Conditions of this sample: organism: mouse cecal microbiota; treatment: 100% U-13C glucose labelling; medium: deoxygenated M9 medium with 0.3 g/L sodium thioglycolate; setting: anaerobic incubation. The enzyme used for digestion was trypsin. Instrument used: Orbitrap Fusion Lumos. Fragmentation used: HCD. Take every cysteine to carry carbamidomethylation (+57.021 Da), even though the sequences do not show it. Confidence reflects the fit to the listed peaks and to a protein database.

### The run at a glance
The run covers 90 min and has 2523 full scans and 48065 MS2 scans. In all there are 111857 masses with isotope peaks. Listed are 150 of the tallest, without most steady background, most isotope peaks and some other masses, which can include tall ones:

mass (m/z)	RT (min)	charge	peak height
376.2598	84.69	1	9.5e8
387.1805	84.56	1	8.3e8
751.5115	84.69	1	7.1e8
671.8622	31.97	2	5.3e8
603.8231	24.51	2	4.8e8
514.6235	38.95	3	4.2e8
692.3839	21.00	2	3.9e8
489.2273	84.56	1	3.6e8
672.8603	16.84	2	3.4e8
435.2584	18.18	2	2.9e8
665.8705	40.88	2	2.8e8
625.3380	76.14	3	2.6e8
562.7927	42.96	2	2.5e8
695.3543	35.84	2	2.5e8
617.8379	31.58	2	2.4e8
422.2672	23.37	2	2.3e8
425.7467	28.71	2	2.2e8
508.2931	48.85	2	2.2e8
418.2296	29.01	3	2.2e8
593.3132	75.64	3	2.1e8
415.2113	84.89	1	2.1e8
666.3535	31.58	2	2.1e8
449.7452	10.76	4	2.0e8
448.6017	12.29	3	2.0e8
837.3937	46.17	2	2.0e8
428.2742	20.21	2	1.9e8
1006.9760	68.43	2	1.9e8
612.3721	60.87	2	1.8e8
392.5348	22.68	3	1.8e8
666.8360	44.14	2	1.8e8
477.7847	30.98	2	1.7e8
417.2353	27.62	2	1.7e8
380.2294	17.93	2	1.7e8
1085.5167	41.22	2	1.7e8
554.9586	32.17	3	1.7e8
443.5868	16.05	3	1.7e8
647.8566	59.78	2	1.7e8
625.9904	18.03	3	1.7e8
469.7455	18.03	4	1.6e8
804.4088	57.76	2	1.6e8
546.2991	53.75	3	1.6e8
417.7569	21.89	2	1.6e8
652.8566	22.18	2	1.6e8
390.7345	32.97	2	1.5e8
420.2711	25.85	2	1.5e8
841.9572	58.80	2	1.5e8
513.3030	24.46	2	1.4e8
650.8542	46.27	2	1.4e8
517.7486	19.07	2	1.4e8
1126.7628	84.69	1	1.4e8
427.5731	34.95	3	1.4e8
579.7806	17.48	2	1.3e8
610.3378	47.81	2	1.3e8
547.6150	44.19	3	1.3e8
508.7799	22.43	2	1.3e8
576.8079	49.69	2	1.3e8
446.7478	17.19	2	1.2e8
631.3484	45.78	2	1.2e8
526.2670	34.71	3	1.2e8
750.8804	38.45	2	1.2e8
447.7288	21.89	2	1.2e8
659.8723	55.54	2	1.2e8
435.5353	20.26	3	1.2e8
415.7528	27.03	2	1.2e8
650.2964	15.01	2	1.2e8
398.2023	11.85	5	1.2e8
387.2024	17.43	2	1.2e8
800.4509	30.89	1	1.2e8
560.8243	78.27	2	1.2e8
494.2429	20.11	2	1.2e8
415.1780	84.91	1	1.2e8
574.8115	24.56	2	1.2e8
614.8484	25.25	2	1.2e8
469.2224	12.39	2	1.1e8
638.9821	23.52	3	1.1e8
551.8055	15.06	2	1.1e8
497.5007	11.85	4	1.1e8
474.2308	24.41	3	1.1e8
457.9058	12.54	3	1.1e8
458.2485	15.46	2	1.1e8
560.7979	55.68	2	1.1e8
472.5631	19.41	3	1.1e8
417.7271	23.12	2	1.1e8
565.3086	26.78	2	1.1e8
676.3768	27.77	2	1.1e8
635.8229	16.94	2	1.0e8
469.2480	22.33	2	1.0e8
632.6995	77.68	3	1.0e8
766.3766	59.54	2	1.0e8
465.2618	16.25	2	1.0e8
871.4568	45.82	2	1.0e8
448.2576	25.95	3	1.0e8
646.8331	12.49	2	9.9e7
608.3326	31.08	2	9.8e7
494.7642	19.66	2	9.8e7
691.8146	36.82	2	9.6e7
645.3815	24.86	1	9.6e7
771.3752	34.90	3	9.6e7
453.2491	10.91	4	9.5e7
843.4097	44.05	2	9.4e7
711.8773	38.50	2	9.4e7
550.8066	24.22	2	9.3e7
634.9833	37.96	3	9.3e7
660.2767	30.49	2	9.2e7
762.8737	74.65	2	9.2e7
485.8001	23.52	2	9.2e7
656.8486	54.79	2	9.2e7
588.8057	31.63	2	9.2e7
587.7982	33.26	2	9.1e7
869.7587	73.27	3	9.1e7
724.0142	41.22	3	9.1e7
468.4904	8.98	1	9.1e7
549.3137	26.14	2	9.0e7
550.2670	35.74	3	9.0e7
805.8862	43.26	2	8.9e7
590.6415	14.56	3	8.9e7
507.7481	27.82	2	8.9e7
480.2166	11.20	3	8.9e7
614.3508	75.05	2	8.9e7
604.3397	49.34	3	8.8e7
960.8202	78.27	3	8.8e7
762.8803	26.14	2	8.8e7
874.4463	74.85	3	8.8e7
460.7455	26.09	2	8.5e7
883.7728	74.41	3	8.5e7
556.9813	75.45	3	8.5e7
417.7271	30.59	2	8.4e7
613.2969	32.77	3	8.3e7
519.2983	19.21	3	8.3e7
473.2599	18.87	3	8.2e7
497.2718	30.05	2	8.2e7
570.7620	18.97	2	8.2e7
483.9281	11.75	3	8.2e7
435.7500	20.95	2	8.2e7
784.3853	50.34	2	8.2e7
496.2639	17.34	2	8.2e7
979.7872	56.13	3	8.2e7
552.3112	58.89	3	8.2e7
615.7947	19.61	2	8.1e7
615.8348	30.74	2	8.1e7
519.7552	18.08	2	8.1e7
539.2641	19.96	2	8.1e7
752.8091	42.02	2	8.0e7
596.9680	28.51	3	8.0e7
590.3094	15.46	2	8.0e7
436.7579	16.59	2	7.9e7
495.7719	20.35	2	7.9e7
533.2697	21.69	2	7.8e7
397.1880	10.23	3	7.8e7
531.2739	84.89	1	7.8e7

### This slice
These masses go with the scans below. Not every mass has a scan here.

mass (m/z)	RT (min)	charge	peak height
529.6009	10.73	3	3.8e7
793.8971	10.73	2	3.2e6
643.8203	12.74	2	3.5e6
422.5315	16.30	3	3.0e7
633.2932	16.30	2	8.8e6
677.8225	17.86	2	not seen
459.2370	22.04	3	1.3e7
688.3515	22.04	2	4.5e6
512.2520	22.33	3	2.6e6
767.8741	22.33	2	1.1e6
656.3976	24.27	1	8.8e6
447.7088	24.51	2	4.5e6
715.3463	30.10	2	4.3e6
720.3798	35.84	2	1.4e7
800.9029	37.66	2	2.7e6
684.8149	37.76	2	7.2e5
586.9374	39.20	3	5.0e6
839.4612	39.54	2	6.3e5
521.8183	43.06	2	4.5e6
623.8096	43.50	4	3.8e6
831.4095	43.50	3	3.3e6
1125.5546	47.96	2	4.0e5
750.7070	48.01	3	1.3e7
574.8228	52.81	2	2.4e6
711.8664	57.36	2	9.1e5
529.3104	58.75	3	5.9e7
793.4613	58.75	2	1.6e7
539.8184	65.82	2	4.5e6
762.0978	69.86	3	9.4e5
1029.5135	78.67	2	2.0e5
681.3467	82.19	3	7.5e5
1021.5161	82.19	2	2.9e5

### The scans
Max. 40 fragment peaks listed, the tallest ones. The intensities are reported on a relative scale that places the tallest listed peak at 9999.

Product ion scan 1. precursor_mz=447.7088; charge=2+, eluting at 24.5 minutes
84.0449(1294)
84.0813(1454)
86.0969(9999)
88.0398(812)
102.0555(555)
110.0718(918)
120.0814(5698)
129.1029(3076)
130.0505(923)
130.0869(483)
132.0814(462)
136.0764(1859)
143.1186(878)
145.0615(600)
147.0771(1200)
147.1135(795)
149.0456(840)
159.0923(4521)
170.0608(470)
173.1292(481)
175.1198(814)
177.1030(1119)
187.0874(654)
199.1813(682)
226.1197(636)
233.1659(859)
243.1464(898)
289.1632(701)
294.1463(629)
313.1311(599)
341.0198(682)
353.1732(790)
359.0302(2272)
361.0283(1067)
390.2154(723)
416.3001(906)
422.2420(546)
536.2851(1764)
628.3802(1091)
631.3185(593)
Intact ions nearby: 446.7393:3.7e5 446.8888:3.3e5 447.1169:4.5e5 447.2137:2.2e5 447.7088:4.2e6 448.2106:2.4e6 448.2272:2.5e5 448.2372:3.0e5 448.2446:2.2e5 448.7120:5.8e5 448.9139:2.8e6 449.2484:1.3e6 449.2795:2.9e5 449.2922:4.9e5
Assignment: DGWNKFQ
Reliability: tentative
Other candidates: none found
Assigned peaks: 84.0449 -> imm Q-17 | 84.0813 -> imm K-17 | 88.0398 -> a1 | 120.0814 -> imm F | 130.0505 -> y1-17 | 145.0615 -> a2 | 147.0771 -> y1 | 159.0923 -> imm W | 294.1463 -> y2 | 353.1732 -> y5-17^2 | 390.2154 -> NKF internal | 422.2420 -> y3 | 536.2851 -> y4

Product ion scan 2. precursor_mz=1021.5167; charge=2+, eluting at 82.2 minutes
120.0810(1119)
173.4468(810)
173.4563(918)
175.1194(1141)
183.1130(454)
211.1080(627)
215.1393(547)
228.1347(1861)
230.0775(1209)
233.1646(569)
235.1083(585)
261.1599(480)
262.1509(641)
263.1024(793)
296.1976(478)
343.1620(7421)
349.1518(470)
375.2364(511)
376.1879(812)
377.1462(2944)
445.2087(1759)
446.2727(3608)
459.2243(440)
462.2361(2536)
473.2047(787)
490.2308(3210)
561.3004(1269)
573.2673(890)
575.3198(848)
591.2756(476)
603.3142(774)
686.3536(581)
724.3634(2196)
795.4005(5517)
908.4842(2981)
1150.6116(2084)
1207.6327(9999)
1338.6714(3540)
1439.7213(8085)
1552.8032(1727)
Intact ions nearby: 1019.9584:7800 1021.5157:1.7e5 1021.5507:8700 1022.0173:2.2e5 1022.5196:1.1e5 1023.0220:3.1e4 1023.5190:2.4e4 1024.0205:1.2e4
Assignment: LNDFITMGELIAYDALSR
Reliability: firm
Other candidates: none found
Assigned peaks: 120.0810 -> imm F | 175.1194 -> y1 | 211.1080 -> b2-17 | 215.1393 -> IT internal | 228.1347 -> b2 | 230.0775 -> ND internal | 233.1646 -> FI-28 internal | 235.1083 -> AY internal | 261.1599 -> FI internal | 262.1509 -> y2 | 263.1024 -> DF internal | 343.1620 -> b3 | 375.2364 -> y3 | 376.1879 -> DFI internal | 377.1462 -> NDF internal | 446.2727 -> y4 | 462.2361 -> a4 | 473.2047 -> b4-17 | 490.2308 -> b4 | 561.3004 -> y5 | 575.3198 -> a5 | 603.3142 -> b5 | 686.3536 -> b6-18 | 724.3634 -> y6 | 795.4005 -> y7 | 908.4842 -> y8 | 1150.6116 -> y10 | 1207.6327 -> y11 | 1338.6714 -> y12 | 1439.7213 -> y13 | 1552.8032 -> y14

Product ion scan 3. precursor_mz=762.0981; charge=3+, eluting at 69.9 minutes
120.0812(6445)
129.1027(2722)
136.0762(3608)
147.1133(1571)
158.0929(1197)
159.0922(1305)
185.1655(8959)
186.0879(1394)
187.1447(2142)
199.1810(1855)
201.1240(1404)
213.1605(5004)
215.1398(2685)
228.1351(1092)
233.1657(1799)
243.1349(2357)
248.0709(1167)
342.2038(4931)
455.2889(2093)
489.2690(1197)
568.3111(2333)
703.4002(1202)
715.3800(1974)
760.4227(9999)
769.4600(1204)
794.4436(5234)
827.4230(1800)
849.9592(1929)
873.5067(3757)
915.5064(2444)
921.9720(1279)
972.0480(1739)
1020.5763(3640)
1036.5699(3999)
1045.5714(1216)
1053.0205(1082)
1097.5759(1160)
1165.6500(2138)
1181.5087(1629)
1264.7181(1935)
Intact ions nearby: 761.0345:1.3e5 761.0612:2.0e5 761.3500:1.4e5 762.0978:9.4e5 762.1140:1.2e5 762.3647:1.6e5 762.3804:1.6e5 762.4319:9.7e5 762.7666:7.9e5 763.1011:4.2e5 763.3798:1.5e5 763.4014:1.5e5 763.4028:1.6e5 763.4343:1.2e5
Assignment: VIEILEPKDQVFIGTLNVEK
Reliability: firm
Other candidates: none found
Assigned peaks: 120.0812 -> imm F | 129.1027 -> y1-18 | 147.1133 -> y1 | 185.1655 -> a2 | 187.1447 -> TL-28 internal | 213.1605 -> b2 | 215.1398 -> TL internal | 228.1351 -> QV internal | 243.1349 -> IE internal | 342.2038 -> b3 | 455.2889 -> b4 | 489.2690 -> y4 | 568.3111 -> PKDQV internal | 703.4002 -> y6 | 715.3800 -> PKDQVF internal | 760.4227 -> y7 | 794.4436 -> y14^2 | 849.9592 -> y15-18^2 | 873.5067 -> y8 | 915.5064 -> y16^2 | 972.0480 -> y17^2 | 1020.5763 -> y9 | 1036.5699 -> y18^2 | 1165.6500 -> b10 | 1264.7181 -> b11

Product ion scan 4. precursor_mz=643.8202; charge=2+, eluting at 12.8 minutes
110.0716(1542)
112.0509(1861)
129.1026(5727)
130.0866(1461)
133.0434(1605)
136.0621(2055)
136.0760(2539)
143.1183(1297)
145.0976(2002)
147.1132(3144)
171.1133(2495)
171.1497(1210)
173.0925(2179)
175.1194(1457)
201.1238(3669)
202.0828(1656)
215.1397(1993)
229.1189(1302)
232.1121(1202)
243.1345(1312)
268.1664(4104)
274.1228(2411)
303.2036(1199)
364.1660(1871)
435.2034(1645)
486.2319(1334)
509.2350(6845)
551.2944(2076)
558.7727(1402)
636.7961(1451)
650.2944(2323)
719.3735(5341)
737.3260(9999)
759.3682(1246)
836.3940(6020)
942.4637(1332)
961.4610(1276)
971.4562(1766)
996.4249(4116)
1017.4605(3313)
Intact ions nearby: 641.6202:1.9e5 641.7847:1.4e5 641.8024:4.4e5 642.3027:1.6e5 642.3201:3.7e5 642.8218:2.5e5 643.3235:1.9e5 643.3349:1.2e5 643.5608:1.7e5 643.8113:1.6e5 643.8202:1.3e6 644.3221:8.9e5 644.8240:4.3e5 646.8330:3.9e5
Assignment: unidentified

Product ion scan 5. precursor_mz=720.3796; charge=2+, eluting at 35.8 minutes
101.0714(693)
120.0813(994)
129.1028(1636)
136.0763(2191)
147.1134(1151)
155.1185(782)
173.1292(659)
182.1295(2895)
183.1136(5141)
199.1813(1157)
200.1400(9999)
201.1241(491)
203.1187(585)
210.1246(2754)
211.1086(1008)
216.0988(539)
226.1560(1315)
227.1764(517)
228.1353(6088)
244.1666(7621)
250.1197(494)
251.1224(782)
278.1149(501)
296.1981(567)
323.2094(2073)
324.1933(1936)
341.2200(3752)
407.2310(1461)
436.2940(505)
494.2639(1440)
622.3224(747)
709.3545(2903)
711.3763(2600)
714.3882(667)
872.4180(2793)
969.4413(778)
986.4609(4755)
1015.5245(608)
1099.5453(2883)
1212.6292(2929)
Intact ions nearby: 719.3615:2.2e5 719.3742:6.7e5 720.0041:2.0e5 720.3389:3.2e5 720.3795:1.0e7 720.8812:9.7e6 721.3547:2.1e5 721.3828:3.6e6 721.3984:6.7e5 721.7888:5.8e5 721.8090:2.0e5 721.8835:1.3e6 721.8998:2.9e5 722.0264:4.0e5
Assignment: QVLLNYSQSYPK
Reliability: firm
Other candidates: none found
Assigned peaks: 101.0714 -> a1 | 129.1028 -> y1-18 | 136.0763 -> imm Y | 147.1134 -> y1 | 199.1813 -> LL-28 internal | 200.1400 -> a2 | 210.1246 -> b2-18 | 211.1086 -> b2-17 | 216.0988 -> SQ internal | 226.1560 -> y2-18 | 227.1764 -> LL internal | 228.1353 -> b2 | 244.1666 -> y2 | 250.1197 -> NY-28 internal | 278.1149 -> NY internal | 323.2094 -> b3-18 | 324.1933 -> b3-17 | 341.2200 -> b3 | 407.2310 -> y3 | 436.2940 -> b4-18 | 494.2639 -> y4 | 622.3224 -> y5 | 709.3545 -> y6 | 711.3763 -> prec-18^2 | 714.3882 -> b6-17 | 872.4180 -> y7 | 969.4413 -> y8-17 | 986.4609 -> y8 | 1015.5245 -> b9-18 | 1099.5453 -> y9 | 1212.6292 -> y10

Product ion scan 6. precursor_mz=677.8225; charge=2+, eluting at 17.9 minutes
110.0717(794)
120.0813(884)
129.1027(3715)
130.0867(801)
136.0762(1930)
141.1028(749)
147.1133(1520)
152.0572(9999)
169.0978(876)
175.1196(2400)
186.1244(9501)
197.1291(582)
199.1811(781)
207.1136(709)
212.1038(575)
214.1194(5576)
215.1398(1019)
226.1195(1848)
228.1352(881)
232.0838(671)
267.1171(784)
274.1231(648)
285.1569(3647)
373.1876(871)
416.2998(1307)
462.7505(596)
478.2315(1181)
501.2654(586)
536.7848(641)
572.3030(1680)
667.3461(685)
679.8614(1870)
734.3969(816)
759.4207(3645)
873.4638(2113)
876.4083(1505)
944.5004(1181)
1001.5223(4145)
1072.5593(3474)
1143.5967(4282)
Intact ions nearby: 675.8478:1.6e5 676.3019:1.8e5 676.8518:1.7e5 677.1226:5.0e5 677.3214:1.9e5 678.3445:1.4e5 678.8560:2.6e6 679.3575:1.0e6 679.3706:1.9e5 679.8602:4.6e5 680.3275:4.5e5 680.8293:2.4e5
Assignment: unassigned

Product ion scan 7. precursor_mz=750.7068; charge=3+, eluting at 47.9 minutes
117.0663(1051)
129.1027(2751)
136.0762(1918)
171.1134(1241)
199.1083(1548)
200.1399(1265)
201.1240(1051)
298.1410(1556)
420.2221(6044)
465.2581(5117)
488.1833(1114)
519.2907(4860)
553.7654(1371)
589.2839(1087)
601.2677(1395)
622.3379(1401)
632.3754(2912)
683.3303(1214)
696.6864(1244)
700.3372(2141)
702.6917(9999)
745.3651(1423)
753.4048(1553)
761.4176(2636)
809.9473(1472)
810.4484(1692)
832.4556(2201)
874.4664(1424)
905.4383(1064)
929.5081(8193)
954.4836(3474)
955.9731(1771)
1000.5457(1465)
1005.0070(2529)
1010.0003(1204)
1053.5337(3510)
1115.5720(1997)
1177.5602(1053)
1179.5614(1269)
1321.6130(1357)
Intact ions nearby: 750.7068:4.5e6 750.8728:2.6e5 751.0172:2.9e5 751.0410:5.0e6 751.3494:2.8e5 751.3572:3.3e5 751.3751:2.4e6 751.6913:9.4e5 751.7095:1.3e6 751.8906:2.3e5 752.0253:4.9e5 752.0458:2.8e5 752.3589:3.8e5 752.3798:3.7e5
Assignment: GSPTCELVYKDAPAELVGSTR
Reliability: firm
Other candidates: none found
Assigned peaks: 117.0663 -> a2 | 136.0762 -> imm Y | 171.1134 -> PT-28 internal | 199.1083 -> PT internal | 298.1410 -> PAE internal | 420.2221 -> y4 | 465.2581 -> y9^2 | 488.1833 -> PTCE internal | 519.2907 -> y5 | 601.2677 -> PTCEL internal | 622.3379 -> y12^2 | 632.3754 -> y6 | 700.3372 -> PTCELV internal | 702.6917 -> y19^3 | 753.4048 -> y14^2 | 761.4176 -> y7 | 809.9473 -> y15^2 | 810.4484 -> y15^2+i | 832.4556 -> y8 | 874.4664 -> y16^2 | 929.5081 -> y9 | 954.4836 -> y17^2 | 1000.5457 -> y10 | 1005.0070 -> y18^2 | 1053.5337 -> y19^2 | 1115.5720 -> y11 | 1321.6130 -> b12

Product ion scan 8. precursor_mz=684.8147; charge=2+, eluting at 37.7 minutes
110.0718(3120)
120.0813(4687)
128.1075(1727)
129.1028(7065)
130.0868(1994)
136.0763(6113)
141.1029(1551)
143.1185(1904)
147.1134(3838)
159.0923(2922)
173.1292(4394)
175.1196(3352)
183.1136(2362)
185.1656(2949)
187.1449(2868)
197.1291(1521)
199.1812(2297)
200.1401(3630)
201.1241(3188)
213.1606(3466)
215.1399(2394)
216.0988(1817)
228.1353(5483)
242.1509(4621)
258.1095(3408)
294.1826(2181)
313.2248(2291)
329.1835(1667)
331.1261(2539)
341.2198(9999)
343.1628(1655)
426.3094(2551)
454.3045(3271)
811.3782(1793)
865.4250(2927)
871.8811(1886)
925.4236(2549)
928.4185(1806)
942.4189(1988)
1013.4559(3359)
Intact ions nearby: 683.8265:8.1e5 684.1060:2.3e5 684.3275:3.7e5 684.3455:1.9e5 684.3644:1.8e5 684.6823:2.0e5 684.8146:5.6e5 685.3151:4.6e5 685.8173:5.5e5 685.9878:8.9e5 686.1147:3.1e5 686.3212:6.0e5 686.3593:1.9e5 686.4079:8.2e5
Assignment: TNDLGCIEFSGR
Reliability: tentative
Other candidates: none found
Assigned peaks: 120.0813 -> imm F | 175.1196 -> y1 | 216.0988 -> b2 | 331.1261 -> b3 | 925.4236 -> y8

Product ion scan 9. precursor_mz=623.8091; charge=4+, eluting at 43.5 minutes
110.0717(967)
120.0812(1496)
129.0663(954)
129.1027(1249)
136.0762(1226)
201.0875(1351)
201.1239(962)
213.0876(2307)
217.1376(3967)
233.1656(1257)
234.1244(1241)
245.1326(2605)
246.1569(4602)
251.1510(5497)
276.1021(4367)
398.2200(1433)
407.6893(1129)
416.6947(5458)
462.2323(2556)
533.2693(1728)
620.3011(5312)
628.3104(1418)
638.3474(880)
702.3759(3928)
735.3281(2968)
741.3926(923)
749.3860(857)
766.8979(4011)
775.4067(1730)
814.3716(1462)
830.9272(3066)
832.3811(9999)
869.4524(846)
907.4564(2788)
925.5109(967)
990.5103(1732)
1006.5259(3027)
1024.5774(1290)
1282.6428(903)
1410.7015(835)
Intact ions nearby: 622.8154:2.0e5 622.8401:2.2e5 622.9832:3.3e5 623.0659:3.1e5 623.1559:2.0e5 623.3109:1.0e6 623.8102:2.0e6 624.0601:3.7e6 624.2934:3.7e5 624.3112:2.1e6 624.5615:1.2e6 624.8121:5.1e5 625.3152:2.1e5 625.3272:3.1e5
Assignment: LHFETLQLHVGQEQPDSATDAR
Reliability: firm
Other candidates: none found
Assigned peaks: 110.0717 -> imm H | 120.0812 -> imm F | 213.0876 -> PD internal | 246.1569 -> y2 | 251.1510 -> b2 | 398.2200 -> b3 | 407.6893 -> y8-18^2 | 416.6947 -> y8^2 | 462.2323 -> y4 | 533.2693 -> y5 | 620.3011 -> y6 | 628.3104 -> b5 | 638.3474 -> b11^2 | 702.3759 -> b12^2 | 735.3281 -> y7 | 741.3926 -> b6 | 766.8979 -> b13^2 | 814.3716 -> y8-18 | 830.9272 -> b14^2 | 832.3811 -> y8 | 869.4524 -> b7

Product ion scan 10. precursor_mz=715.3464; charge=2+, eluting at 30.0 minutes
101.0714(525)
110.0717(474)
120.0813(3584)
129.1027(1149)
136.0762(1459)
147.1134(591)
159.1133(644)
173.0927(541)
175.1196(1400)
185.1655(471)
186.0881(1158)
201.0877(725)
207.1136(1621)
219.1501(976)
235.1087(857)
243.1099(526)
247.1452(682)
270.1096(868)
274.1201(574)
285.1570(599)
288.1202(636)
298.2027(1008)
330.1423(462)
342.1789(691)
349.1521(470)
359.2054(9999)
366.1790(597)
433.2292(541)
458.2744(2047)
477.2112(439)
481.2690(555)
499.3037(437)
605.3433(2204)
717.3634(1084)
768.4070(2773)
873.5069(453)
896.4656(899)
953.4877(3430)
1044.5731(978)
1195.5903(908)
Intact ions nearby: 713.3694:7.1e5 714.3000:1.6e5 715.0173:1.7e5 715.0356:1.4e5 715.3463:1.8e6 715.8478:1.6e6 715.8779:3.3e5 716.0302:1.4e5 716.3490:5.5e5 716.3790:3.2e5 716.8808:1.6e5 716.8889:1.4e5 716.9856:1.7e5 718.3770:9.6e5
Assignment: FSGGQGQYFVPSR
Reliability: firm
Other candidates: none found
Assigned peaks: 101.0714 -> imm Q | 120.0813 -> imm F | 136.0762 -> imm Y | 175.1196 -> y1 | 186.0881 -> GQ internal | 207.1136 -> a2 | 219.1501 -> FV-28 internal | 235.1087 -> b2 | 243.1099 -> GGQ internal | 247.1452 -> FV internal | 274.1201 -> b3-18 | 330.1423 -> SGGQ internal | 342.1789 -> y3-17 | 349.1521 -> b4 | 359.2054 -> y3 | 458.2744 -> y4 | 477.2112 -> b5 | 605.3433 -> y5 | 768.4070 -> y6 | 896.4656 -> y7 | 953.4877 -> y8 | 1195.5903 -> y11

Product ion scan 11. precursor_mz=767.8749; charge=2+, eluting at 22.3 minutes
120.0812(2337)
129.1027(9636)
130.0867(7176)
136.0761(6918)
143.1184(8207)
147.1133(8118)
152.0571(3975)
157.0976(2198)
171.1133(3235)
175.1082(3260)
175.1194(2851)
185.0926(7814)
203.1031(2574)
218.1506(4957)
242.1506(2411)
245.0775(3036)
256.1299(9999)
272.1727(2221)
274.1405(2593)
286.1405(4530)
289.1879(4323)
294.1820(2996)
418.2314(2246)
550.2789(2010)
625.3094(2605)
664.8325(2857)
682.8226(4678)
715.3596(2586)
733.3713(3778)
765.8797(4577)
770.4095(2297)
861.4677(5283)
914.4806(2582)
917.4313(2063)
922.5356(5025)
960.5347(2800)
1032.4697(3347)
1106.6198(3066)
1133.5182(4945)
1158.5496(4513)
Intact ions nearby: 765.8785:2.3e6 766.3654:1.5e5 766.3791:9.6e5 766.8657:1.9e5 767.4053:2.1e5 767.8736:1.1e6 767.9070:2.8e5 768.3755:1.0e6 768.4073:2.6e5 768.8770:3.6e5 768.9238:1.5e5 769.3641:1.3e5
Assignment: AVDECVKDTVEAAK
Reliability: firm
Other candidates: none found
Assigned peaks: 129.1027 -> y1-18 | 130.0867 -> y1-17 | 143.1184 -> a2 | 147.1133 -> y1 | 171.1133 -> b2 | 218.1506 -> y2 | 286.1405 -> b3 | 289.1879 -> y3 | 418.2314 -> y4 | 625.3094 -> y11^2 | 682.8226 -> y12^2 | 715.3596 -> y7-18 | 733.3713 -> y7 | 861.4677 -> y8 | 960.5347 -> y9

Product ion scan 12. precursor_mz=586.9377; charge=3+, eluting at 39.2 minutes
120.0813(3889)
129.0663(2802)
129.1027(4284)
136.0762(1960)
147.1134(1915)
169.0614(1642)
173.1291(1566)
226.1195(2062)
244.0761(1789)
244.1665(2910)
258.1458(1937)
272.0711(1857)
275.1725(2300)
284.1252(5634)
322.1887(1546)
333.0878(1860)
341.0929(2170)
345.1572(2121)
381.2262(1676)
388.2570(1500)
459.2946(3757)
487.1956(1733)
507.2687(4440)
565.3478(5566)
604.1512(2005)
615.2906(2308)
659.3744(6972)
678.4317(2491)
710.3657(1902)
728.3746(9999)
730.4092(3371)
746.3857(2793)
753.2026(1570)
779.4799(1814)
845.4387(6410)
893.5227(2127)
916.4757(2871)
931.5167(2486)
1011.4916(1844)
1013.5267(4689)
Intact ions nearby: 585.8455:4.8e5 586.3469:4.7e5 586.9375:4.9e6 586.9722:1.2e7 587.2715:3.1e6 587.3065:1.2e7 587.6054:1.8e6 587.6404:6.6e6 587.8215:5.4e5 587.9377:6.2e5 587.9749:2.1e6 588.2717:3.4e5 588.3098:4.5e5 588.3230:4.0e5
Assignment: ECCGDMLNTIAIHPK
Reliability: firm
Other candidates: none found
Assigned peaks: 129.1027 -> y1-18 | 147.1134 -> y1 | 244.1665 -> y2 | 272.0711 -> b2-18 | 322.1887 -> AIH internal | 333.0878 -> CGD internal | 381.2262 -> y3 | 565.3478 -> y5 | 604.1512 -> b5-18 | 678.4317 -> y6 | 753.2026 -> b6 | 779.4799 -> y7 | 893.5227 -> y8
Apparently also in the isolation window: EGGFNKLPADAAEAIQK (3+), giving 275.1725 -> y2 | 388.2570 -> y3 | 459.2946 -> y4 | 659.3744 -> y6 | 730.4092 -> y7 | 746.3857 -> b7 | 845.4387 -> y8 | 916.4757 -> y9 | 1013.5267 -> y10

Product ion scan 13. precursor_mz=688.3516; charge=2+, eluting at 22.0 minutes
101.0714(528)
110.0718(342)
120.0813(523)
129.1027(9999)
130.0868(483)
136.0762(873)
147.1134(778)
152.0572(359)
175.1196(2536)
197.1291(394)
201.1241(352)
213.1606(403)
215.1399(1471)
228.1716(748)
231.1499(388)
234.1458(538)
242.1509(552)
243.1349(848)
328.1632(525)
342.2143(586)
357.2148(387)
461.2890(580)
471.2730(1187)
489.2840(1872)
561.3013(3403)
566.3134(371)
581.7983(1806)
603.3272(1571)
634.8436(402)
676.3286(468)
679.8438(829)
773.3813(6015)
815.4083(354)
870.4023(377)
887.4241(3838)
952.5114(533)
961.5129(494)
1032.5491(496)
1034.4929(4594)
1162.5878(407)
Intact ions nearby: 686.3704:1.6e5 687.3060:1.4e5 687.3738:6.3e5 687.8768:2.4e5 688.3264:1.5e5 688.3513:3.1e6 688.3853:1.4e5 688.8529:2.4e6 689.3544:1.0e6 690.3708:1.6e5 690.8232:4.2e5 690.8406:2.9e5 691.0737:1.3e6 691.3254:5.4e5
Assignment: GGVKFNPDGTLDR
Reliability: firm
Other candidates: none found
Assigned peaks: 120.0813 -> imm F | 175.1196 -> y1 | 197.1291 -> TL-18 internal | 215.1399 -> TL internal | 228.1716 -> VK internal | 342.2143 -> b4 | 461.2890 -> a5 | 471.2730 -> b5-18 | 489.2840 -> b5 | 561.3013 -> y5 | 581.7983 -> y10^2 | 603.3272 -> b6 | 676.3286 -> y6 | 679.8438 -> prec-17^2 | 773.3813 -> y7 | 815.4083 -> b8 | 870.4023 -> y8-17 | 887.4241 -> y8 | 1034.4929 -> y9 | 1162.5878 -> y10

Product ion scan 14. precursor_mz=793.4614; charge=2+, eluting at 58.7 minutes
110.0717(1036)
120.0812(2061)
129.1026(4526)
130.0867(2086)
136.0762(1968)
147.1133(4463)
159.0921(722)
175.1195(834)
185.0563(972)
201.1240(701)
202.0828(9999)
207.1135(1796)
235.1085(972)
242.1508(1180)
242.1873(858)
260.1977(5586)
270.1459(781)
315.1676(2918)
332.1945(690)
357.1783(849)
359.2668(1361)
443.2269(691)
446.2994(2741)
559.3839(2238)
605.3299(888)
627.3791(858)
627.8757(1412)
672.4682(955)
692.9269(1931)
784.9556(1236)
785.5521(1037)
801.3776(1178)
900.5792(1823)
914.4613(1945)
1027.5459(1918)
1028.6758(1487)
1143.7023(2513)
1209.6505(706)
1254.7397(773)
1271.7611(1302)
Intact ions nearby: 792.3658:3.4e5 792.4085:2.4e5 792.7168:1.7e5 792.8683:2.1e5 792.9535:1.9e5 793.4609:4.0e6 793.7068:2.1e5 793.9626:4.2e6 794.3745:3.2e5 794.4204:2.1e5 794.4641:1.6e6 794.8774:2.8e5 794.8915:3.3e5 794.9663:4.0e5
Assignment: SNIQDKDLILSVLK
Reliability: firm
Other candidates: none found
Assigned peaks: 129.1026 -> y1-18 | 130.0867 -> y1-17 | 147.1133 -> y1 | 185.0563 -> b2-17 | 201.1240 -> LS internal | 202.0828 -> b2 | 242.1508 -> IQ internal | 242.1873 -> y2-18 | 260.1977 -> y2 | 315.1676 -> b3 | 357.1783 -> IQD internal | 359.2668 -> y3 | 443.2269 -> b4 | 446.2994 -> y4 | 559.3839 -> y5 | 605.3299 -> b11-18^2 | 627.3791 -> y11-18^2 | 627.8757 -> y11-17^2 | 672.4682 -> y6 | 692.9269 -> y12^2 | 784.9556 -> prec-17^2 | 785.5521 -> y7 | 801.3776 -> b7 | 900.5792 -> y8 | 914.4613 -> b8 | 1027.5459 -> b9 | 1028.6758 -> y9 | 1143.7023 -> y10 | 1209.6505 -> b11-18 | 1254.7397 -> y11-17 | 1271.7611 -> y11

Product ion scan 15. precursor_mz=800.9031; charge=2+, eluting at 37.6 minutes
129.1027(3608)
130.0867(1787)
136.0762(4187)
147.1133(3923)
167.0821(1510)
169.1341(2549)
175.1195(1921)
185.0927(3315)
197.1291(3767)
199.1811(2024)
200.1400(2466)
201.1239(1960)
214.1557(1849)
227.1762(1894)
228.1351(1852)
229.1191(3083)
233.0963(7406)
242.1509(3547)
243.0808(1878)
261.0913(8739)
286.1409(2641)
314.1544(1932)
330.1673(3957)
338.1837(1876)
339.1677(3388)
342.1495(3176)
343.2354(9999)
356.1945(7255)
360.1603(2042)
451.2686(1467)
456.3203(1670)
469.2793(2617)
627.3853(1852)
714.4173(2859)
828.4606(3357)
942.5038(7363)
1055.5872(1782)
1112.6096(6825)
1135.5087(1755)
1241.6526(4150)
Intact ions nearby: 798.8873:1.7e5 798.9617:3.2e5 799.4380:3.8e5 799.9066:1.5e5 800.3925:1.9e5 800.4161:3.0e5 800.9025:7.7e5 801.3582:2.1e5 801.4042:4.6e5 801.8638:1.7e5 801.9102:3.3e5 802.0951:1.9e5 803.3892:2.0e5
Assignment: EMVEGLNNSGNLPVK
Reliability: firm
Other candidates: none found
Assigned peaks: 129.1027 -> y1-18 | 130.0867 -> y1-17 | 147.1133 -> y1 | 169.1341 -> PV-28 internal | 197.1291 -> PV internal | 200.1400 -> LN-28 internal | 201.1239 -> VE-28 internal | 228.1351 -> LN internal | 229.1191 -> VE internal | 233.0963 -> a2 | 243.0808 -> b2-18 | 261.0913 -> b2 | 286.1409 -> VEG internal | 342.1495 -> b3-18 | 343.2354 -> y3 | 360.1603 -> b3 | 456.3203 -> y4 | 627.3853 -> y6 | 714.4173 -> y7 | 828.4606 -> y8 | 942.5038 -> y9 | 1055.5872 -> y10 | 1112.6096 -> y11 | 1241.6526 -> y12

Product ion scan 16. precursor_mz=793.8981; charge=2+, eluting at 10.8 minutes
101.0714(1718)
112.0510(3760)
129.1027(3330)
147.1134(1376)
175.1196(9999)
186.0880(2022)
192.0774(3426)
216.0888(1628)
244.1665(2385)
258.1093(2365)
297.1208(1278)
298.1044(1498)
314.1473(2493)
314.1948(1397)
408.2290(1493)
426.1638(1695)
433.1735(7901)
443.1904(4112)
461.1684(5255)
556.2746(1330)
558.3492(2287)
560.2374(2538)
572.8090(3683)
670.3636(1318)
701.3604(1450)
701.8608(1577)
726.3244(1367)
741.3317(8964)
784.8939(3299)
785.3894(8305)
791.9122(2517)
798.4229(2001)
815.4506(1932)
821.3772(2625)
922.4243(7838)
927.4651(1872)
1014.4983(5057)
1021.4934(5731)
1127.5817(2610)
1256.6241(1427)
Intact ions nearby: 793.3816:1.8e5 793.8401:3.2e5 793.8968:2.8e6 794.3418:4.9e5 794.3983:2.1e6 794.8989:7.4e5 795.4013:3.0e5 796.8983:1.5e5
Assignment: ANQELSEQEQVRR
Reliability: firm
Other candidates: none found
Assigned peaks: 101.0714 -> imm Q | 175.1196 -> y1 | 186.0880 -> b2 | 258.1093 -> QE internal | 297.1208 -> b3-17 | 314.1473 -> b3 | 314.1948 -> y2-17 | 408.2290 -> y6^2 | 426.1638 -> b4-17 | 443.1904 -> b4 | 556.2746 -> b5 | 558.3492 -> y4 | 572.8090 -> y9^2 | 670.3636 -> y5-17 | 701.3604 -> y11^2 | 701.8608 -> y11^2+i | 784.8939 -> prec-18^2 | 785.3894 -> prec-17^2 | 798.4229 -> y6-17 | 815.4506 -> y6 | 927.4651 -> y7-17 | 1014.4983 -> y8-17 | 1127.5817 -> y9-17 | 1256.6241 -> y10-17

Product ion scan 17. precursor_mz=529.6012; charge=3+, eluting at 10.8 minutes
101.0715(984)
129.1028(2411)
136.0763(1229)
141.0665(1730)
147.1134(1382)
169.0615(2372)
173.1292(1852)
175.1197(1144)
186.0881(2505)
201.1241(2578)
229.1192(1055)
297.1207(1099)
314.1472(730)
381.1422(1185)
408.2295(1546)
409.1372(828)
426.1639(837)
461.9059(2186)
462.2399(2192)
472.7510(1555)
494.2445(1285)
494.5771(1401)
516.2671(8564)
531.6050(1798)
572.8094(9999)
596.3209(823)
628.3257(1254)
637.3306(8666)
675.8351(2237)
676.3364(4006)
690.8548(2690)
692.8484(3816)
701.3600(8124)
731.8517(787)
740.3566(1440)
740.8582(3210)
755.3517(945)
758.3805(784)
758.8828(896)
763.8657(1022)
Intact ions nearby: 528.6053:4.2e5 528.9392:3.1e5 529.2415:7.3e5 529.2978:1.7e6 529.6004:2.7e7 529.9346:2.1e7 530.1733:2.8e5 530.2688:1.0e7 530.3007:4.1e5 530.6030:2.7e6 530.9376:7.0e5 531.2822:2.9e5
The same neutral mass as scan 16, in a different charge state and at about the same time. The peaks in common include that scan's b2, b3, y1, y6^2, y9^2 and y11^2.
Assignment: ANQELSEQEQVRR
Reliability: firm
Other candidates: none found
Assigned peaks: 101.0715 -> imm Q | 169.0615 -> b2-17 | 173.1292 -> LS-28 internal | 175.1197 -> y1 | 186.0881 -> b2 | 201.1241 -> LS internal | 297.1207 -> b3-17 | 314.1472 -> b3 | 408.2295 -> y6^2 | 426.1639 -> b4-17 | 472.7510 -> y7^2 | 516.2671 -> y8^2 | 572.8094 -> y9^2 | 628.3257 -> y10-18^2 | 637.3306 -> y10^2 | 692.8484 -> y11-17^2 | 701.3600 -> y11^2 | 758.3805 -> y12^2 | 758.8828 -> y12^2+i

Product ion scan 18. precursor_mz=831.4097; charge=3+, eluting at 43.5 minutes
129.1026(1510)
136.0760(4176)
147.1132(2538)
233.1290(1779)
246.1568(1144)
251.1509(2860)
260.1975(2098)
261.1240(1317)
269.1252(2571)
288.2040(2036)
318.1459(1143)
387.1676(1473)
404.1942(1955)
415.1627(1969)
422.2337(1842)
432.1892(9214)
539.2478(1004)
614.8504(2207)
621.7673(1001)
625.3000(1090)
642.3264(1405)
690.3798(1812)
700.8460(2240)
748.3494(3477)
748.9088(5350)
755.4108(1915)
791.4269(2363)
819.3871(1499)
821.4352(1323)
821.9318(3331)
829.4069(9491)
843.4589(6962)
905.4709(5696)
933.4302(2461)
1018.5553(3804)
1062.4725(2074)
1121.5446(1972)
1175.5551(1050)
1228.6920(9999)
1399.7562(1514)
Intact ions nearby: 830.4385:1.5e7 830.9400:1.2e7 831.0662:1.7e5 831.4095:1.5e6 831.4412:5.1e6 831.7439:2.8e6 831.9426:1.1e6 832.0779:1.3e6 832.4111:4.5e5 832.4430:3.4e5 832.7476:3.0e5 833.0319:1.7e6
Assignment: LHFETLQLHVGQEQPDSATDAR
Reliability: tentative
Other candidates: none found
Assigned peaks: 246.1568 -> y2 | 251.1509 -> b2 | 821.9318 -> b14-18^2 | 1121.5446 -> y20^2
Apparently also in the isolation window: YPGNPLLNTGSTNALK (2+), giving 147.1132 -> y1 | 260.1975 -> y2 | 261.1240 -> b2 | 318.1459 -> b3 | 432.1892 -> b4 | 642.3264 -> b6 | 690.3798 -> y7 | 755.4108 -> b7 | 791.4269 -> y8 | 905.4709 -> y9 | 1018.5553 -> y10 | 1228.6920 -> y12 | 1399.7562 -> y14

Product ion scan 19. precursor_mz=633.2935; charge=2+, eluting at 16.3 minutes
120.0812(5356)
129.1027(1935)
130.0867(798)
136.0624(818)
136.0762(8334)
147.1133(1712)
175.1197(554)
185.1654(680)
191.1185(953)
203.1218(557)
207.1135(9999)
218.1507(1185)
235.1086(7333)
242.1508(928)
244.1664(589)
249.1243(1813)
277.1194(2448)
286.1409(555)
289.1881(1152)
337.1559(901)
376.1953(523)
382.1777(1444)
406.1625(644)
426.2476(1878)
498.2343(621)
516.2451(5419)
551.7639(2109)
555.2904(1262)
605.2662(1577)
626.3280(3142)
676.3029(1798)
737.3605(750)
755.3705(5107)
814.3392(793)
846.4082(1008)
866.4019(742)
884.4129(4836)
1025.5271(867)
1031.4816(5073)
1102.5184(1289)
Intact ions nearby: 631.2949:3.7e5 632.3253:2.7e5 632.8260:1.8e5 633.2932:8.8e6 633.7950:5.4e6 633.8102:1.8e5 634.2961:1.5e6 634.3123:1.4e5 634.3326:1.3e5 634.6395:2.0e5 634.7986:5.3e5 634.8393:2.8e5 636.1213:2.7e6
Assignment: YAFEEAEHAAK
Reliability: firm
Other candidates: none found
Assigned peaks: 120.0812 -> imm F | 129.1027 -> y1-18 | 130.0867 -> y1-17 | 136.0762 -> imm Y | 147.1133 -> y1 | 207.1135 -> a2 | 218.1507 -> y2 | 235.1086 -> b2 | 249.1243 -> FE-28 internal | 277.1194 -> FE internal | 289.1881 -> y3 | 382.1777 -> b3 | 406.1625 -> FEE internal | 426.2476 -> y4 | 516.2451 -> y9^2 | 551.7639 -> y10^2 | 555.2904 -> y5 | 626.3280 -> y6 | 737.3605 -> y7-18 | 755.3705 -> y7 | 866.4019 -> y8-18 | 884.4129 -> y8 | 1031.4816 -> y9 | 1102.5184 -> y10

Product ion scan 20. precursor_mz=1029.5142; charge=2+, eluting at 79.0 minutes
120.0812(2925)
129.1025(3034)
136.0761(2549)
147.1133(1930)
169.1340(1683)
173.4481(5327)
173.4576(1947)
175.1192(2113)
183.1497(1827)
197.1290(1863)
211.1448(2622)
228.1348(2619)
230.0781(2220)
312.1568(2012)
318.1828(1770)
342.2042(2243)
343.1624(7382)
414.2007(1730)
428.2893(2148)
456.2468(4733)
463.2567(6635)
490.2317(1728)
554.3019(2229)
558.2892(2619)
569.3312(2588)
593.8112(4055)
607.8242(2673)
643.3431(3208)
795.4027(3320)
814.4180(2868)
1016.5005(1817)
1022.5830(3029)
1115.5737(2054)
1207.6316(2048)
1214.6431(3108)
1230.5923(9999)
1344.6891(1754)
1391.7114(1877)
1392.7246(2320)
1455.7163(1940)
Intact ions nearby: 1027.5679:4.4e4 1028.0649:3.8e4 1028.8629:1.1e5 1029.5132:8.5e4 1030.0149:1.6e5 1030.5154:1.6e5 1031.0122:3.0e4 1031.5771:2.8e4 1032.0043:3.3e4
Relative to scan 2, this peptide measures about 15.99 Da heavier. Recurring here: that scan's b2, b3, b4, y1, y7 and y11. Moved by the same mass: scan 2's y13 to 1455.7163.
Assignment: LNDFITM[Oxidation]GELIAYDALSR
Reliability: good
Other candidates: none found
Assigned peaks: 120.0812 -> imm F | 136.0761 -> imm Y | 175.1192 -> y1 | 228.1348 -> b2 | 343.1624 -> b3 | 490.2317 -> b4 | 795.4027 -> y7 | 1207.6316 -> y11 | 1391.7114 -> y13-64 | 1392.7246 -> y13-64+i | 1455.7163 -> y13
Apparently also in the isolation window: ASTKRDDIEVVAINDLLPVDYMAYMLK (3+), giving 147.1133 -> y1 | 554.3019 -> y4 | 1016.5005 -> b9 | 1115.5737 -> b10 | 1214.6431 -> b11 | 1230.5923 -> y10

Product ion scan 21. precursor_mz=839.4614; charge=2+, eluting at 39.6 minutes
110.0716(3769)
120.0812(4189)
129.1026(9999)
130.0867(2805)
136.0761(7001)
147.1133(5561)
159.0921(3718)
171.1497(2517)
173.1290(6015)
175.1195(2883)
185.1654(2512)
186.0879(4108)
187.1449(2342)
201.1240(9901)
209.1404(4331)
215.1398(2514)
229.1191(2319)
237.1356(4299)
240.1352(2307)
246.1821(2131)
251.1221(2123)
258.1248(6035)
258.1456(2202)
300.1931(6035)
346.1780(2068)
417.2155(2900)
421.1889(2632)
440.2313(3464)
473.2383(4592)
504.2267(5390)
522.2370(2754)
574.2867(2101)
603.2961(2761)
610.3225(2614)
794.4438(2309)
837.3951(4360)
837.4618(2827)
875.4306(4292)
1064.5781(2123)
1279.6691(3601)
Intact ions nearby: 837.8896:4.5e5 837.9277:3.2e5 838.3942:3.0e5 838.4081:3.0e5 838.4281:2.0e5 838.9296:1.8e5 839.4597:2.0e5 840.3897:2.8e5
Assignment: TVVVSGAGNVAIYATQK
Reliability: good
Other candidates: none found
Assigned peaks: 129.1026 -> y1-18 | 130.0867 -> y1-17 | 136.0761 -> imm Y | 147.1133 -> y1 | 173.1290 -> a2 | 186.0879 -> GAG internal | 201.1240 -> b2 | 258.1456 -> y2-17 | 300.1931 -> b3 | 610.3225 -> y5 | 794.4438 -> y7 | 1064.5781 -> y10 | 1279.6691 -> y13

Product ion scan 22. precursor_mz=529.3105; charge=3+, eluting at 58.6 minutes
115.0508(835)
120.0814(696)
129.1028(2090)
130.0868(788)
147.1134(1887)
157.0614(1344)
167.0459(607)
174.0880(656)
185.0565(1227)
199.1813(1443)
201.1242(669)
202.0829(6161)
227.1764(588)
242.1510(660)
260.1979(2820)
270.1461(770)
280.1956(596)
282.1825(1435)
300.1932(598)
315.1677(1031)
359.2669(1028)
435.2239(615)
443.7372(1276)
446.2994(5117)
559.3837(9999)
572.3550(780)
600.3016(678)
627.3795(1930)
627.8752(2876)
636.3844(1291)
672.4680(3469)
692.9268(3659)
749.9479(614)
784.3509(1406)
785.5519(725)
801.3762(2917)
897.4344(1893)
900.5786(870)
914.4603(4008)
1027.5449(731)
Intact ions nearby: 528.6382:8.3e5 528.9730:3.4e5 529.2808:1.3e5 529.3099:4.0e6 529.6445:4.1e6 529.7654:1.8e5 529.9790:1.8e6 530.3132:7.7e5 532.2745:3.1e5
The same neutral mass as scan 14, at another charge and at about the same time. Recurring here: that scan's y2, y3, y4, y5, y6, y7, y8 and y12^2.
Assignment: SNIQDKDLILSVLK
Reliability: firm
Other candidates: none found
Assigned peaks: 129.1028 -> y1-18 | 130.0868 -> y1-17 | 147.1134 -> y1 | 174.0880 -> a2 | 185.0565 -> b2-17 | 199.1813 -> LI-28 internal | 201.1242 -> LS internal | 202.0829 -> b2 | 227.1764 -> LI internal | 242.1510 -> IQ internal | 260.1979 -> y2 | 280.1956 -> y5^2 | 282.1825 -> LSV-18 internal | 300.1932 -> LSV internal | 315.1677 -> b3 | 359.2669 -> y3 | 446.2994 -> y4 | 559.3837 -> y5 | 572.3550 -> y10^2 | 627.3795 -> y11-18^2 | 627.8752 -> y11-17^2 | 636.3844 -> y11^2 | 672.4680 -> y6 | 692.9268 -> y12^2 | 749.9479 -> y13^2 | 784.3509 -> b7-17 | 785.5519 -> y7 | 801.3762 -> b7 | 897.4344 -> b8-17 | 900.5786 -> y8 | 914.4603 -> b8 | 1027.5449 -> b9

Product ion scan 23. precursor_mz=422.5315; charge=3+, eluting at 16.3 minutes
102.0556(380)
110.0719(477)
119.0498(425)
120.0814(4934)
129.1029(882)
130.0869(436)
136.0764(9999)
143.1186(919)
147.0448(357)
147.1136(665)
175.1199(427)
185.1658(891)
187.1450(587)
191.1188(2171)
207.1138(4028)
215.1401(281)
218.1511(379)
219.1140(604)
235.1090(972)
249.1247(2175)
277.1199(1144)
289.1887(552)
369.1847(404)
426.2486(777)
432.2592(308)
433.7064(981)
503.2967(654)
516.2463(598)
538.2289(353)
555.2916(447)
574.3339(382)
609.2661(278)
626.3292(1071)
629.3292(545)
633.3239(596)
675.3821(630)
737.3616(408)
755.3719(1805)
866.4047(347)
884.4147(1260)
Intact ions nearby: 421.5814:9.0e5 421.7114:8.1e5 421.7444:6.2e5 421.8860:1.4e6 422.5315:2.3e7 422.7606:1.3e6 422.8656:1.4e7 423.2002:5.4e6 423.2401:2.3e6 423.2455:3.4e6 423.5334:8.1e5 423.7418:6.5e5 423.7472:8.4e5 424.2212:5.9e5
Same neutral mass as scan 19, at another charge and at about the same time. Shared peaks include that scan's y2, y3, y4, y5, y6, y7, y8 and y9^2.
Assignment: YAFEEAEHAAK
Reliability: firm
Other candidates: none found
Assigned peaks: 102.0556 -> imm E | 110.0719 -> imm H | 120.0814 -> imm F | 129.1029 -> y1-18 | 130.0869 -> y1-17 | 136.0764 -> imm Y | 147.1136 -> y1 | 191.1188 -> AF-28 internal | 207.1138 -> a2 | 218.1511 -> y2 | 219.1140 -> AF internal | 235.1090 -> b2 | 249.1247 -> FE-28 internal | 277.1199 -> FE internal | 289.1887 -> y3 | 369.1847 -> y7-18^2 | 426.2486 -> y4 | 433.7064 -> y8-18^2 | 516.2463 -> y9^2 | 555.2916 -> y5 | 626.3292 -> y6 | 737.3616 -> y7-18 | 755.3719 -> y7 | 866.4047 -> y8-18 | 884.4147 -> y8

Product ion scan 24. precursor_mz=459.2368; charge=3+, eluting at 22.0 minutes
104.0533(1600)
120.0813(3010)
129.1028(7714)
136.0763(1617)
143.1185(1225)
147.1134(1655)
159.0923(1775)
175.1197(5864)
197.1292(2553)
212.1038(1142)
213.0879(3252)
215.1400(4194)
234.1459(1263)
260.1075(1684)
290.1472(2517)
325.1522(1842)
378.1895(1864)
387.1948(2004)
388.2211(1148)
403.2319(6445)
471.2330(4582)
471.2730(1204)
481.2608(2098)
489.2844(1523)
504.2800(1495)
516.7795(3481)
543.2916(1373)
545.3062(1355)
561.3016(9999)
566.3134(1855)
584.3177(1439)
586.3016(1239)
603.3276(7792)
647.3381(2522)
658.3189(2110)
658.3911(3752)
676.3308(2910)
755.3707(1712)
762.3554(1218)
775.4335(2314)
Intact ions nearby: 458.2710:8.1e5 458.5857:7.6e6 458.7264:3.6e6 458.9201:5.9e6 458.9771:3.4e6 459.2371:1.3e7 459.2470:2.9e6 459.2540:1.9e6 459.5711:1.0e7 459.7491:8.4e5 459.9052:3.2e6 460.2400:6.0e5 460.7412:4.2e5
The same neutral mass as scan 13, at another charge and at about the same time. Shared peaks include scan 13's b5, b6, y1, y5 and y6.
Assignment: GGVKFNPDGTLDR
Reliability: firm
Other candidates: none found
Assigned peaks: 120.0813 -> imm F | 175.1197 -> y1 | 197.1292 -> TL-18 internal | 212.1038 -> NP internal | 213.0879 -> PD internal | 215.1400 -> TL internal | 290.1472 -> y2 | 378.1895 -> y7-18^2 | 387.1948 -> y7^2 | 403.2319 -> y3 | 471.2730 -> b5-18 | 489.2844 -> b5 | 504.2800 -> y4 | 543.2916 -> y5-18 | 561.3016 -> y5 | 586.3016 -> b6-17 | 603.3276 -> b6 | 658.3189 -> y6-18 | 676.3308 -> y6 | 755.3707 -> y7-18

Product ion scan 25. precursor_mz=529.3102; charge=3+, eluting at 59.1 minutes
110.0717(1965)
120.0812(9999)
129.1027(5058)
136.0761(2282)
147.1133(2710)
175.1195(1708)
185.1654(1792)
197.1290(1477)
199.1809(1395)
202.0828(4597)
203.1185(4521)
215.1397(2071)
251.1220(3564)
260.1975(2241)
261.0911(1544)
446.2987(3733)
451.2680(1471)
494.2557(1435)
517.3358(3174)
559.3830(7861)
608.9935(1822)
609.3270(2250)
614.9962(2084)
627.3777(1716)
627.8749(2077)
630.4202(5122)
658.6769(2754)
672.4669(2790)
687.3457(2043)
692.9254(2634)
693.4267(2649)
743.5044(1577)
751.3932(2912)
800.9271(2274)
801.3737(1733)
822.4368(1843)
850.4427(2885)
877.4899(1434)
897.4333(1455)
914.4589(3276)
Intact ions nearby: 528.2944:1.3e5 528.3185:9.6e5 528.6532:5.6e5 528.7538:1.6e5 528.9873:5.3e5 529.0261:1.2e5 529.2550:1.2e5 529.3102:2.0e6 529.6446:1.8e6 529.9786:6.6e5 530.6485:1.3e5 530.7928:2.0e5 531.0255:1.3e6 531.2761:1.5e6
The same neutral mass as scan 14, at another charge and at about the same time. The peaks in common include scan 14's b7, b8, y1, y2, y4, y5, y6 and y12^2.
Assignment: SNIQDKDLILSVLK
Reliability: firm
Other candidates: none found
Assigned peaks: 129.1027 -> y1-18 | 147.1133 -> y1 | 202.0828 -> b2 | 215.1397 -> y4-17^2 | 260.1975 -> y2 | 446.2987 -> y4 | 559.3830 -> y5 | 627.3777 -> y11-18^2 | 627.8749 -> y11-17^2 | 672.4669 -> y6 | 692.9254 -> y12^2 | 693.4267 -> y12^2+i | 801.3737 -> b7 | 897.4333 -> b8-17 | 914.4589 -> b8

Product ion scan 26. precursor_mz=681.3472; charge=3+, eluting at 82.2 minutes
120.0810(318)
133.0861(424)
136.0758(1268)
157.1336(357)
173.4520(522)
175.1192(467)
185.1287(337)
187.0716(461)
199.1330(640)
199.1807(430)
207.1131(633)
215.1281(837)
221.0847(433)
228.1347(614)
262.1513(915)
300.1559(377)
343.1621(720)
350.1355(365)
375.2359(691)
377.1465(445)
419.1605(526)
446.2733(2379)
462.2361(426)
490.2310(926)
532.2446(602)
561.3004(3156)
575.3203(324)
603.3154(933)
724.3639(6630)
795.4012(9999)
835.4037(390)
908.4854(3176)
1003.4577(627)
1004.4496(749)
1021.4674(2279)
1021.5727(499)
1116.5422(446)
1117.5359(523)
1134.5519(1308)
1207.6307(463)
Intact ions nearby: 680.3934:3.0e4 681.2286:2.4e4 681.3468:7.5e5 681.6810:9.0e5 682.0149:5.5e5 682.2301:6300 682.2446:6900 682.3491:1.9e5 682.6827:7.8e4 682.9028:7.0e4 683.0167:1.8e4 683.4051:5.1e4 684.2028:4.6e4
The same neutral mass as scan 2, in a different charge state and at about the same time. The peaks in common include that scan's y2, y3, y4, y5, y6, y7, y8 and y11.
Assignment: LNDFITMGELIAYDALSR
Reliability: firm
Other candidates: none found
Assigned peaks: 120.0810 -> imm F | 136.0758 -> imm Y | 157.1336 -> IA-28 internal | 175.1192 -> y1 | 185.1287 -> IA internal | 187.0716 -> GE internal | 215.1281 -> y4-17^2 | 228.1347 -> b2 | 262.1513 -> y2 | 300.1559 -> GEL internal | 343.1621 -> b3 | 350.1355 -> AYD internal | 375.2359 -> y3 | 377.1465 -> NDF internal | 419.1605 -> TMGE internal | 446.2733 -> y4 | 462.2361 -> a4 | 490.2310 -> b4 | 561.3004 -> y5 | 575.3203 -> a5 | 603.3154 -> b5 | 724.3639 -> y6 | 795.4012 -> y7 | 835.4037 -> b7 | 908.4854 -> y8 | 1003.4577 -> b9-18 | 1004.4496 -> b9-17 | 1021.4674 -> b9 | 1021.5727 -> y9 | 1116.5422 -> b10-18 | 1117.5359 -> b10-17 | 1134.5519 -> b10 | 1207.6307 -> y11

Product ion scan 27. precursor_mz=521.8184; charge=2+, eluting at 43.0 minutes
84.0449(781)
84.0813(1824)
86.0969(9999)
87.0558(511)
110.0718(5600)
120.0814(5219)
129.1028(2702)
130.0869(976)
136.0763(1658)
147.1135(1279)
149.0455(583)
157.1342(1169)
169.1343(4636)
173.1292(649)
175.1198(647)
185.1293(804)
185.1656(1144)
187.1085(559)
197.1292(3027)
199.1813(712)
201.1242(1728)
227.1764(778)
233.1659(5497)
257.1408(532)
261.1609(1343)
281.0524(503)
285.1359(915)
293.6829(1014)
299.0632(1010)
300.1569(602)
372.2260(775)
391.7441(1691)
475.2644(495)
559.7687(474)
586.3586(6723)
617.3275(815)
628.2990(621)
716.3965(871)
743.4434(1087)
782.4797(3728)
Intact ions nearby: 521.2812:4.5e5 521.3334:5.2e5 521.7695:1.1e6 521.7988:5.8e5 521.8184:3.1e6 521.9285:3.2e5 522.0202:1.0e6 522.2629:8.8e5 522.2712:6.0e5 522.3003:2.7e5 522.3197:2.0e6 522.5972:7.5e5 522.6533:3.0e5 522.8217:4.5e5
Assignment: FLPVPVVSGK
Reliability: good
Other candidates: none found
Assigned peaks: 84.0813 -> imm K-17 | 86.0969 -> imm L/I | 120.0814 -> imm F | 129.1028 -> y1-18 | 130.0869 -> y1-17 | 147.1135 -> y1 | 169.1343 -> PV-28 internal | 187.1085 -> y2-17 | 197.1292 -> PV internal | 233.1659 -> a2 | 261.1609 -> b2 | 293.6829 -> y6^2 | 372.2260 -> y4-18 | 391.7441 -> y8^2 | 586.3586 -> y6 | 782.4797 -> y8

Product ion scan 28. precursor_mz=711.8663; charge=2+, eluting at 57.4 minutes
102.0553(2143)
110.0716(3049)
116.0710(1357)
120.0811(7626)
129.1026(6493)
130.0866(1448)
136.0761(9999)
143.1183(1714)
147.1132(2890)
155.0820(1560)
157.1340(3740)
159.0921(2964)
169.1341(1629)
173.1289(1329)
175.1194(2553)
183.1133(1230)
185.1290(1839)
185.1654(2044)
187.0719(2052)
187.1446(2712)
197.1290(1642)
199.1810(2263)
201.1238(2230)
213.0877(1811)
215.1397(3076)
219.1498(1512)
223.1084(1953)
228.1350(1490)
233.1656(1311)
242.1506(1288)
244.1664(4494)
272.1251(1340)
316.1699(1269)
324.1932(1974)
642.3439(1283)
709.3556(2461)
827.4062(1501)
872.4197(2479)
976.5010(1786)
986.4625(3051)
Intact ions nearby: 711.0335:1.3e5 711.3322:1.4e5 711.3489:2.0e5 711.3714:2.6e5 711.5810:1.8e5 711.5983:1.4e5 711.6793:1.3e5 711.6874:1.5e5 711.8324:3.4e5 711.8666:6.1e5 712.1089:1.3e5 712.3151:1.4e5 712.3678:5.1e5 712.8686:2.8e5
Against scan 5, this peptide measures about 17.03 Da lighter. The peaks in common include scan 5's y1, y2, y6, y7 and y8. Shifted by that mass: scan 5's b3 to 324.1932.
Assignment: [Gln->pyro-Glu]-QVLLNYSQSYPK
Reliability: firm
Other candidates: none found
Assigned peaks: 129.1026 -> y1-18 | 130.0866 -> y1-17 | 136.0761 -> imm Y | 147.1132 -> y1 | 183.1133 -> a2 | 244.1664 -> y2 | 324.1932 -> b3 | 709.3556 -> y6 | 872.4197 -> y7 | 986.4625 -> y8

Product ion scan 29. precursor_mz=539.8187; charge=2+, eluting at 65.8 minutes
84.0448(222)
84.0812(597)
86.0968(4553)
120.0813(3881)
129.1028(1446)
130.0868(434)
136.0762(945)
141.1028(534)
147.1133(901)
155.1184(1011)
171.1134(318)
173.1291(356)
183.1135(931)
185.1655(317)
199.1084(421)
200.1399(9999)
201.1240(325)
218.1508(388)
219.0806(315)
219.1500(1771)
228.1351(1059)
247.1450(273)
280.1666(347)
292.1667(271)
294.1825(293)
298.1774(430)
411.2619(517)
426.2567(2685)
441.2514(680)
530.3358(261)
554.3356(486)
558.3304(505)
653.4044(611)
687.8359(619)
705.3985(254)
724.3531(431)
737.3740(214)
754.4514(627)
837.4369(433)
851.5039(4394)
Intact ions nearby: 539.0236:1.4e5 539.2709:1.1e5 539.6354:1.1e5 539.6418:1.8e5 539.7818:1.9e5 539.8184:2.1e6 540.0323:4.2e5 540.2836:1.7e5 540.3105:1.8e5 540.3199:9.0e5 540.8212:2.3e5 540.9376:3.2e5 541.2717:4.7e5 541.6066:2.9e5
Assignment: NIPTVLFFK
Reliability: firm
Other candidates: none found
Assigned peaks: 84.0812 -> imm K-17 | 86.0968 -> imm L/I | 120.0813 -> imm F | 129.1028 -> y1-18 | 130.0868 -> y1-17 | 147.1133 -> y1 | 171.1134 -> PT-28 internal | 173.1291 -> TV-28 internal | 183.1135 -> TV-18 internal | 199.1084 -> PT internal | 200.1399 -> a2 | 201.1240 -> TV internal | 228.1351 -> b2 | 280.1666 -> PTV-18 internal | 294.1825 -> y2 | 298.1774 -> PTV internal | 411.2619 -> IPTV internal | 426.2567 -> y7^2 | 441.2514 -> y3 | 554.3356 -> y4 | 558.3304 -> PTVLF internal | 653.4044 -> y5 | 705.3985 -> PTVLFF internal | 754.4514 -> y6 | 851.5039 -> y7

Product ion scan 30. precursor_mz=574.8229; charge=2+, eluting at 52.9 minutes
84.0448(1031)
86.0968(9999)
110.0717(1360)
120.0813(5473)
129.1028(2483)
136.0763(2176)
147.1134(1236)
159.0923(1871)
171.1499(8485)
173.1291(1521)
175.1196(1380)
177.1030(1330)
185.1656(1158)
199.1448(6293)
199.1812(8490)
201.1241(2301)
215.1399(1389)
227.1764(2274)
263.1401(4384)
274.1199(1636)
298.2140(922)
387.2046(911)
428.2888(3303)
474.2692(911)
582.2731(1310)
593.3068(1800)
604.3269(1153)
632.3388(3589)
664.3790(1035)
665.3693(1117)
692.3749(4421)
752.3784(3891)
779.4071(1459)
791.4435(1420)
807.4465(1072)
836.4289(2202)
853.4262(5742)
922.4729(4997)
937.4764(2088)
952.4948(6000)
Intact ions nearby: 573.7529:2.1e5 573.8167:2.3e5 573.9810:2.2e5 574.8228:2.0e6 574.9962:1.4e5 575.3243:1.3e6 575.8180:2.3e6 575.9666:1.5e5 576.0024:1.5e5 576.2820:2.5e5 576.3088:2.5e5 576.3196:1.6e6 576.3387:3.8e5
Assignment: ILDTMFPLAK
Reliability: good
Other candidates: none found
Assigned peaks: 86.0968 -> imm L/I | 120.0813 -> imm F | 129.1028 -> y1-18 | 147.1134 -> y1 | 199.1812 -> a2 | 201.1241 -> y2-17 | 227.1764 -> b2 | 428.2888 -> y4 | 807.4465 -> y7 | 922.4729 -> y8
Apparently also in the isolation window: VVVTGIEMFR (2+), giving 175.1196 -> y1 | 199.1448 -> b2 | 298.2140 -> b3 | 582.2731 -> y4 | 752.3784 -> y6 | 853.4262 -> y7 | 952.4948 -> y8

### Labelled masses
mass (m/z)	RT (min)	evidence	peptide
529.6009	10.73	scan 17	ANQELSEQEQVRR
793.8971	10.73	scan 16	ANQELSEQEQVRR
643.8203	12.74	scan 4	unlabelled
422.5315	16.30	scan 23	YAFEEAEHAAK
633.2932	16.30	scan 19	YAFEEAEHAAK
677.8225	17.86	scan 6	unlabelled
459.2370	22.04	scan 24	GGVKFNPDGTLDR
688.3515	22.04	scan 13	GGVKFNPDGTLDR
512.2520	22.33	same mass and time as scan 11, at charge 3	AVDECVKDTVEAAK
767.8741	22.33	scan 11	AVDECVKDTVEAAK
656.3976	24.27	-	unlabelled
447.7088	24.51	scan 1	DGWNKFQ (uncertain)
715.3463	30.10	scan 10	FSGGQGQYFVPSR
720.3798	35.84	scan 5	QVLLNYSQSYPK
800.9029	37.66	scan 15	EMVEGLNNSGNLPVK
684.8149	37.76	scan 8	TNDLGCIEFSGR (only a guess)
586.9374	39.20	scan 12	ECCGDMLNTIAIHPK
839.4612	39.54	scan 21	TVVVSGAGNVAIYATQK
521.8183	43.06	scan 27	FLPVPVVSGK
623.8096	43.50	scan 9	LHFETLQLHVGQEQPDSATDAR
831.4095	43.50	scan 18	LHFETLQLHVGQEQPDSATDAR (uncertain)
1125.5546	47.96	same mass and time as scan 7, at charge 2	GSPTCELVYKDAPAELVGSTR
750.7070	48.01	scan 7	GSPTCELVYKDAPAELVGSTR
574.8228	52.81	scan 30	ILDTMFPLAK
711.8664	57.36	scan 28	[Gln->pyro-Glu]-QVLLNYSQSYPK
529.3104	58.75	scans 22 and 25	SNIQDKDLILSVLK
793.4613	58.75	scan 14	SNIQDKDLILSVLK
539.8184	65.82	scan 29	NIPTVLFFK
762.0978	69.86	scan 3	VIEILEPKDQVFIGTLNVEK
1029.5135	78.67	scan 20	LNDFITM[Oxidation]GELIAYDALSR
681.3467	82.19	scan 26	LNDFITMGELIAYDALSR
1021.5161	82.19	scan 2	LNDFITMGELIAYDALSR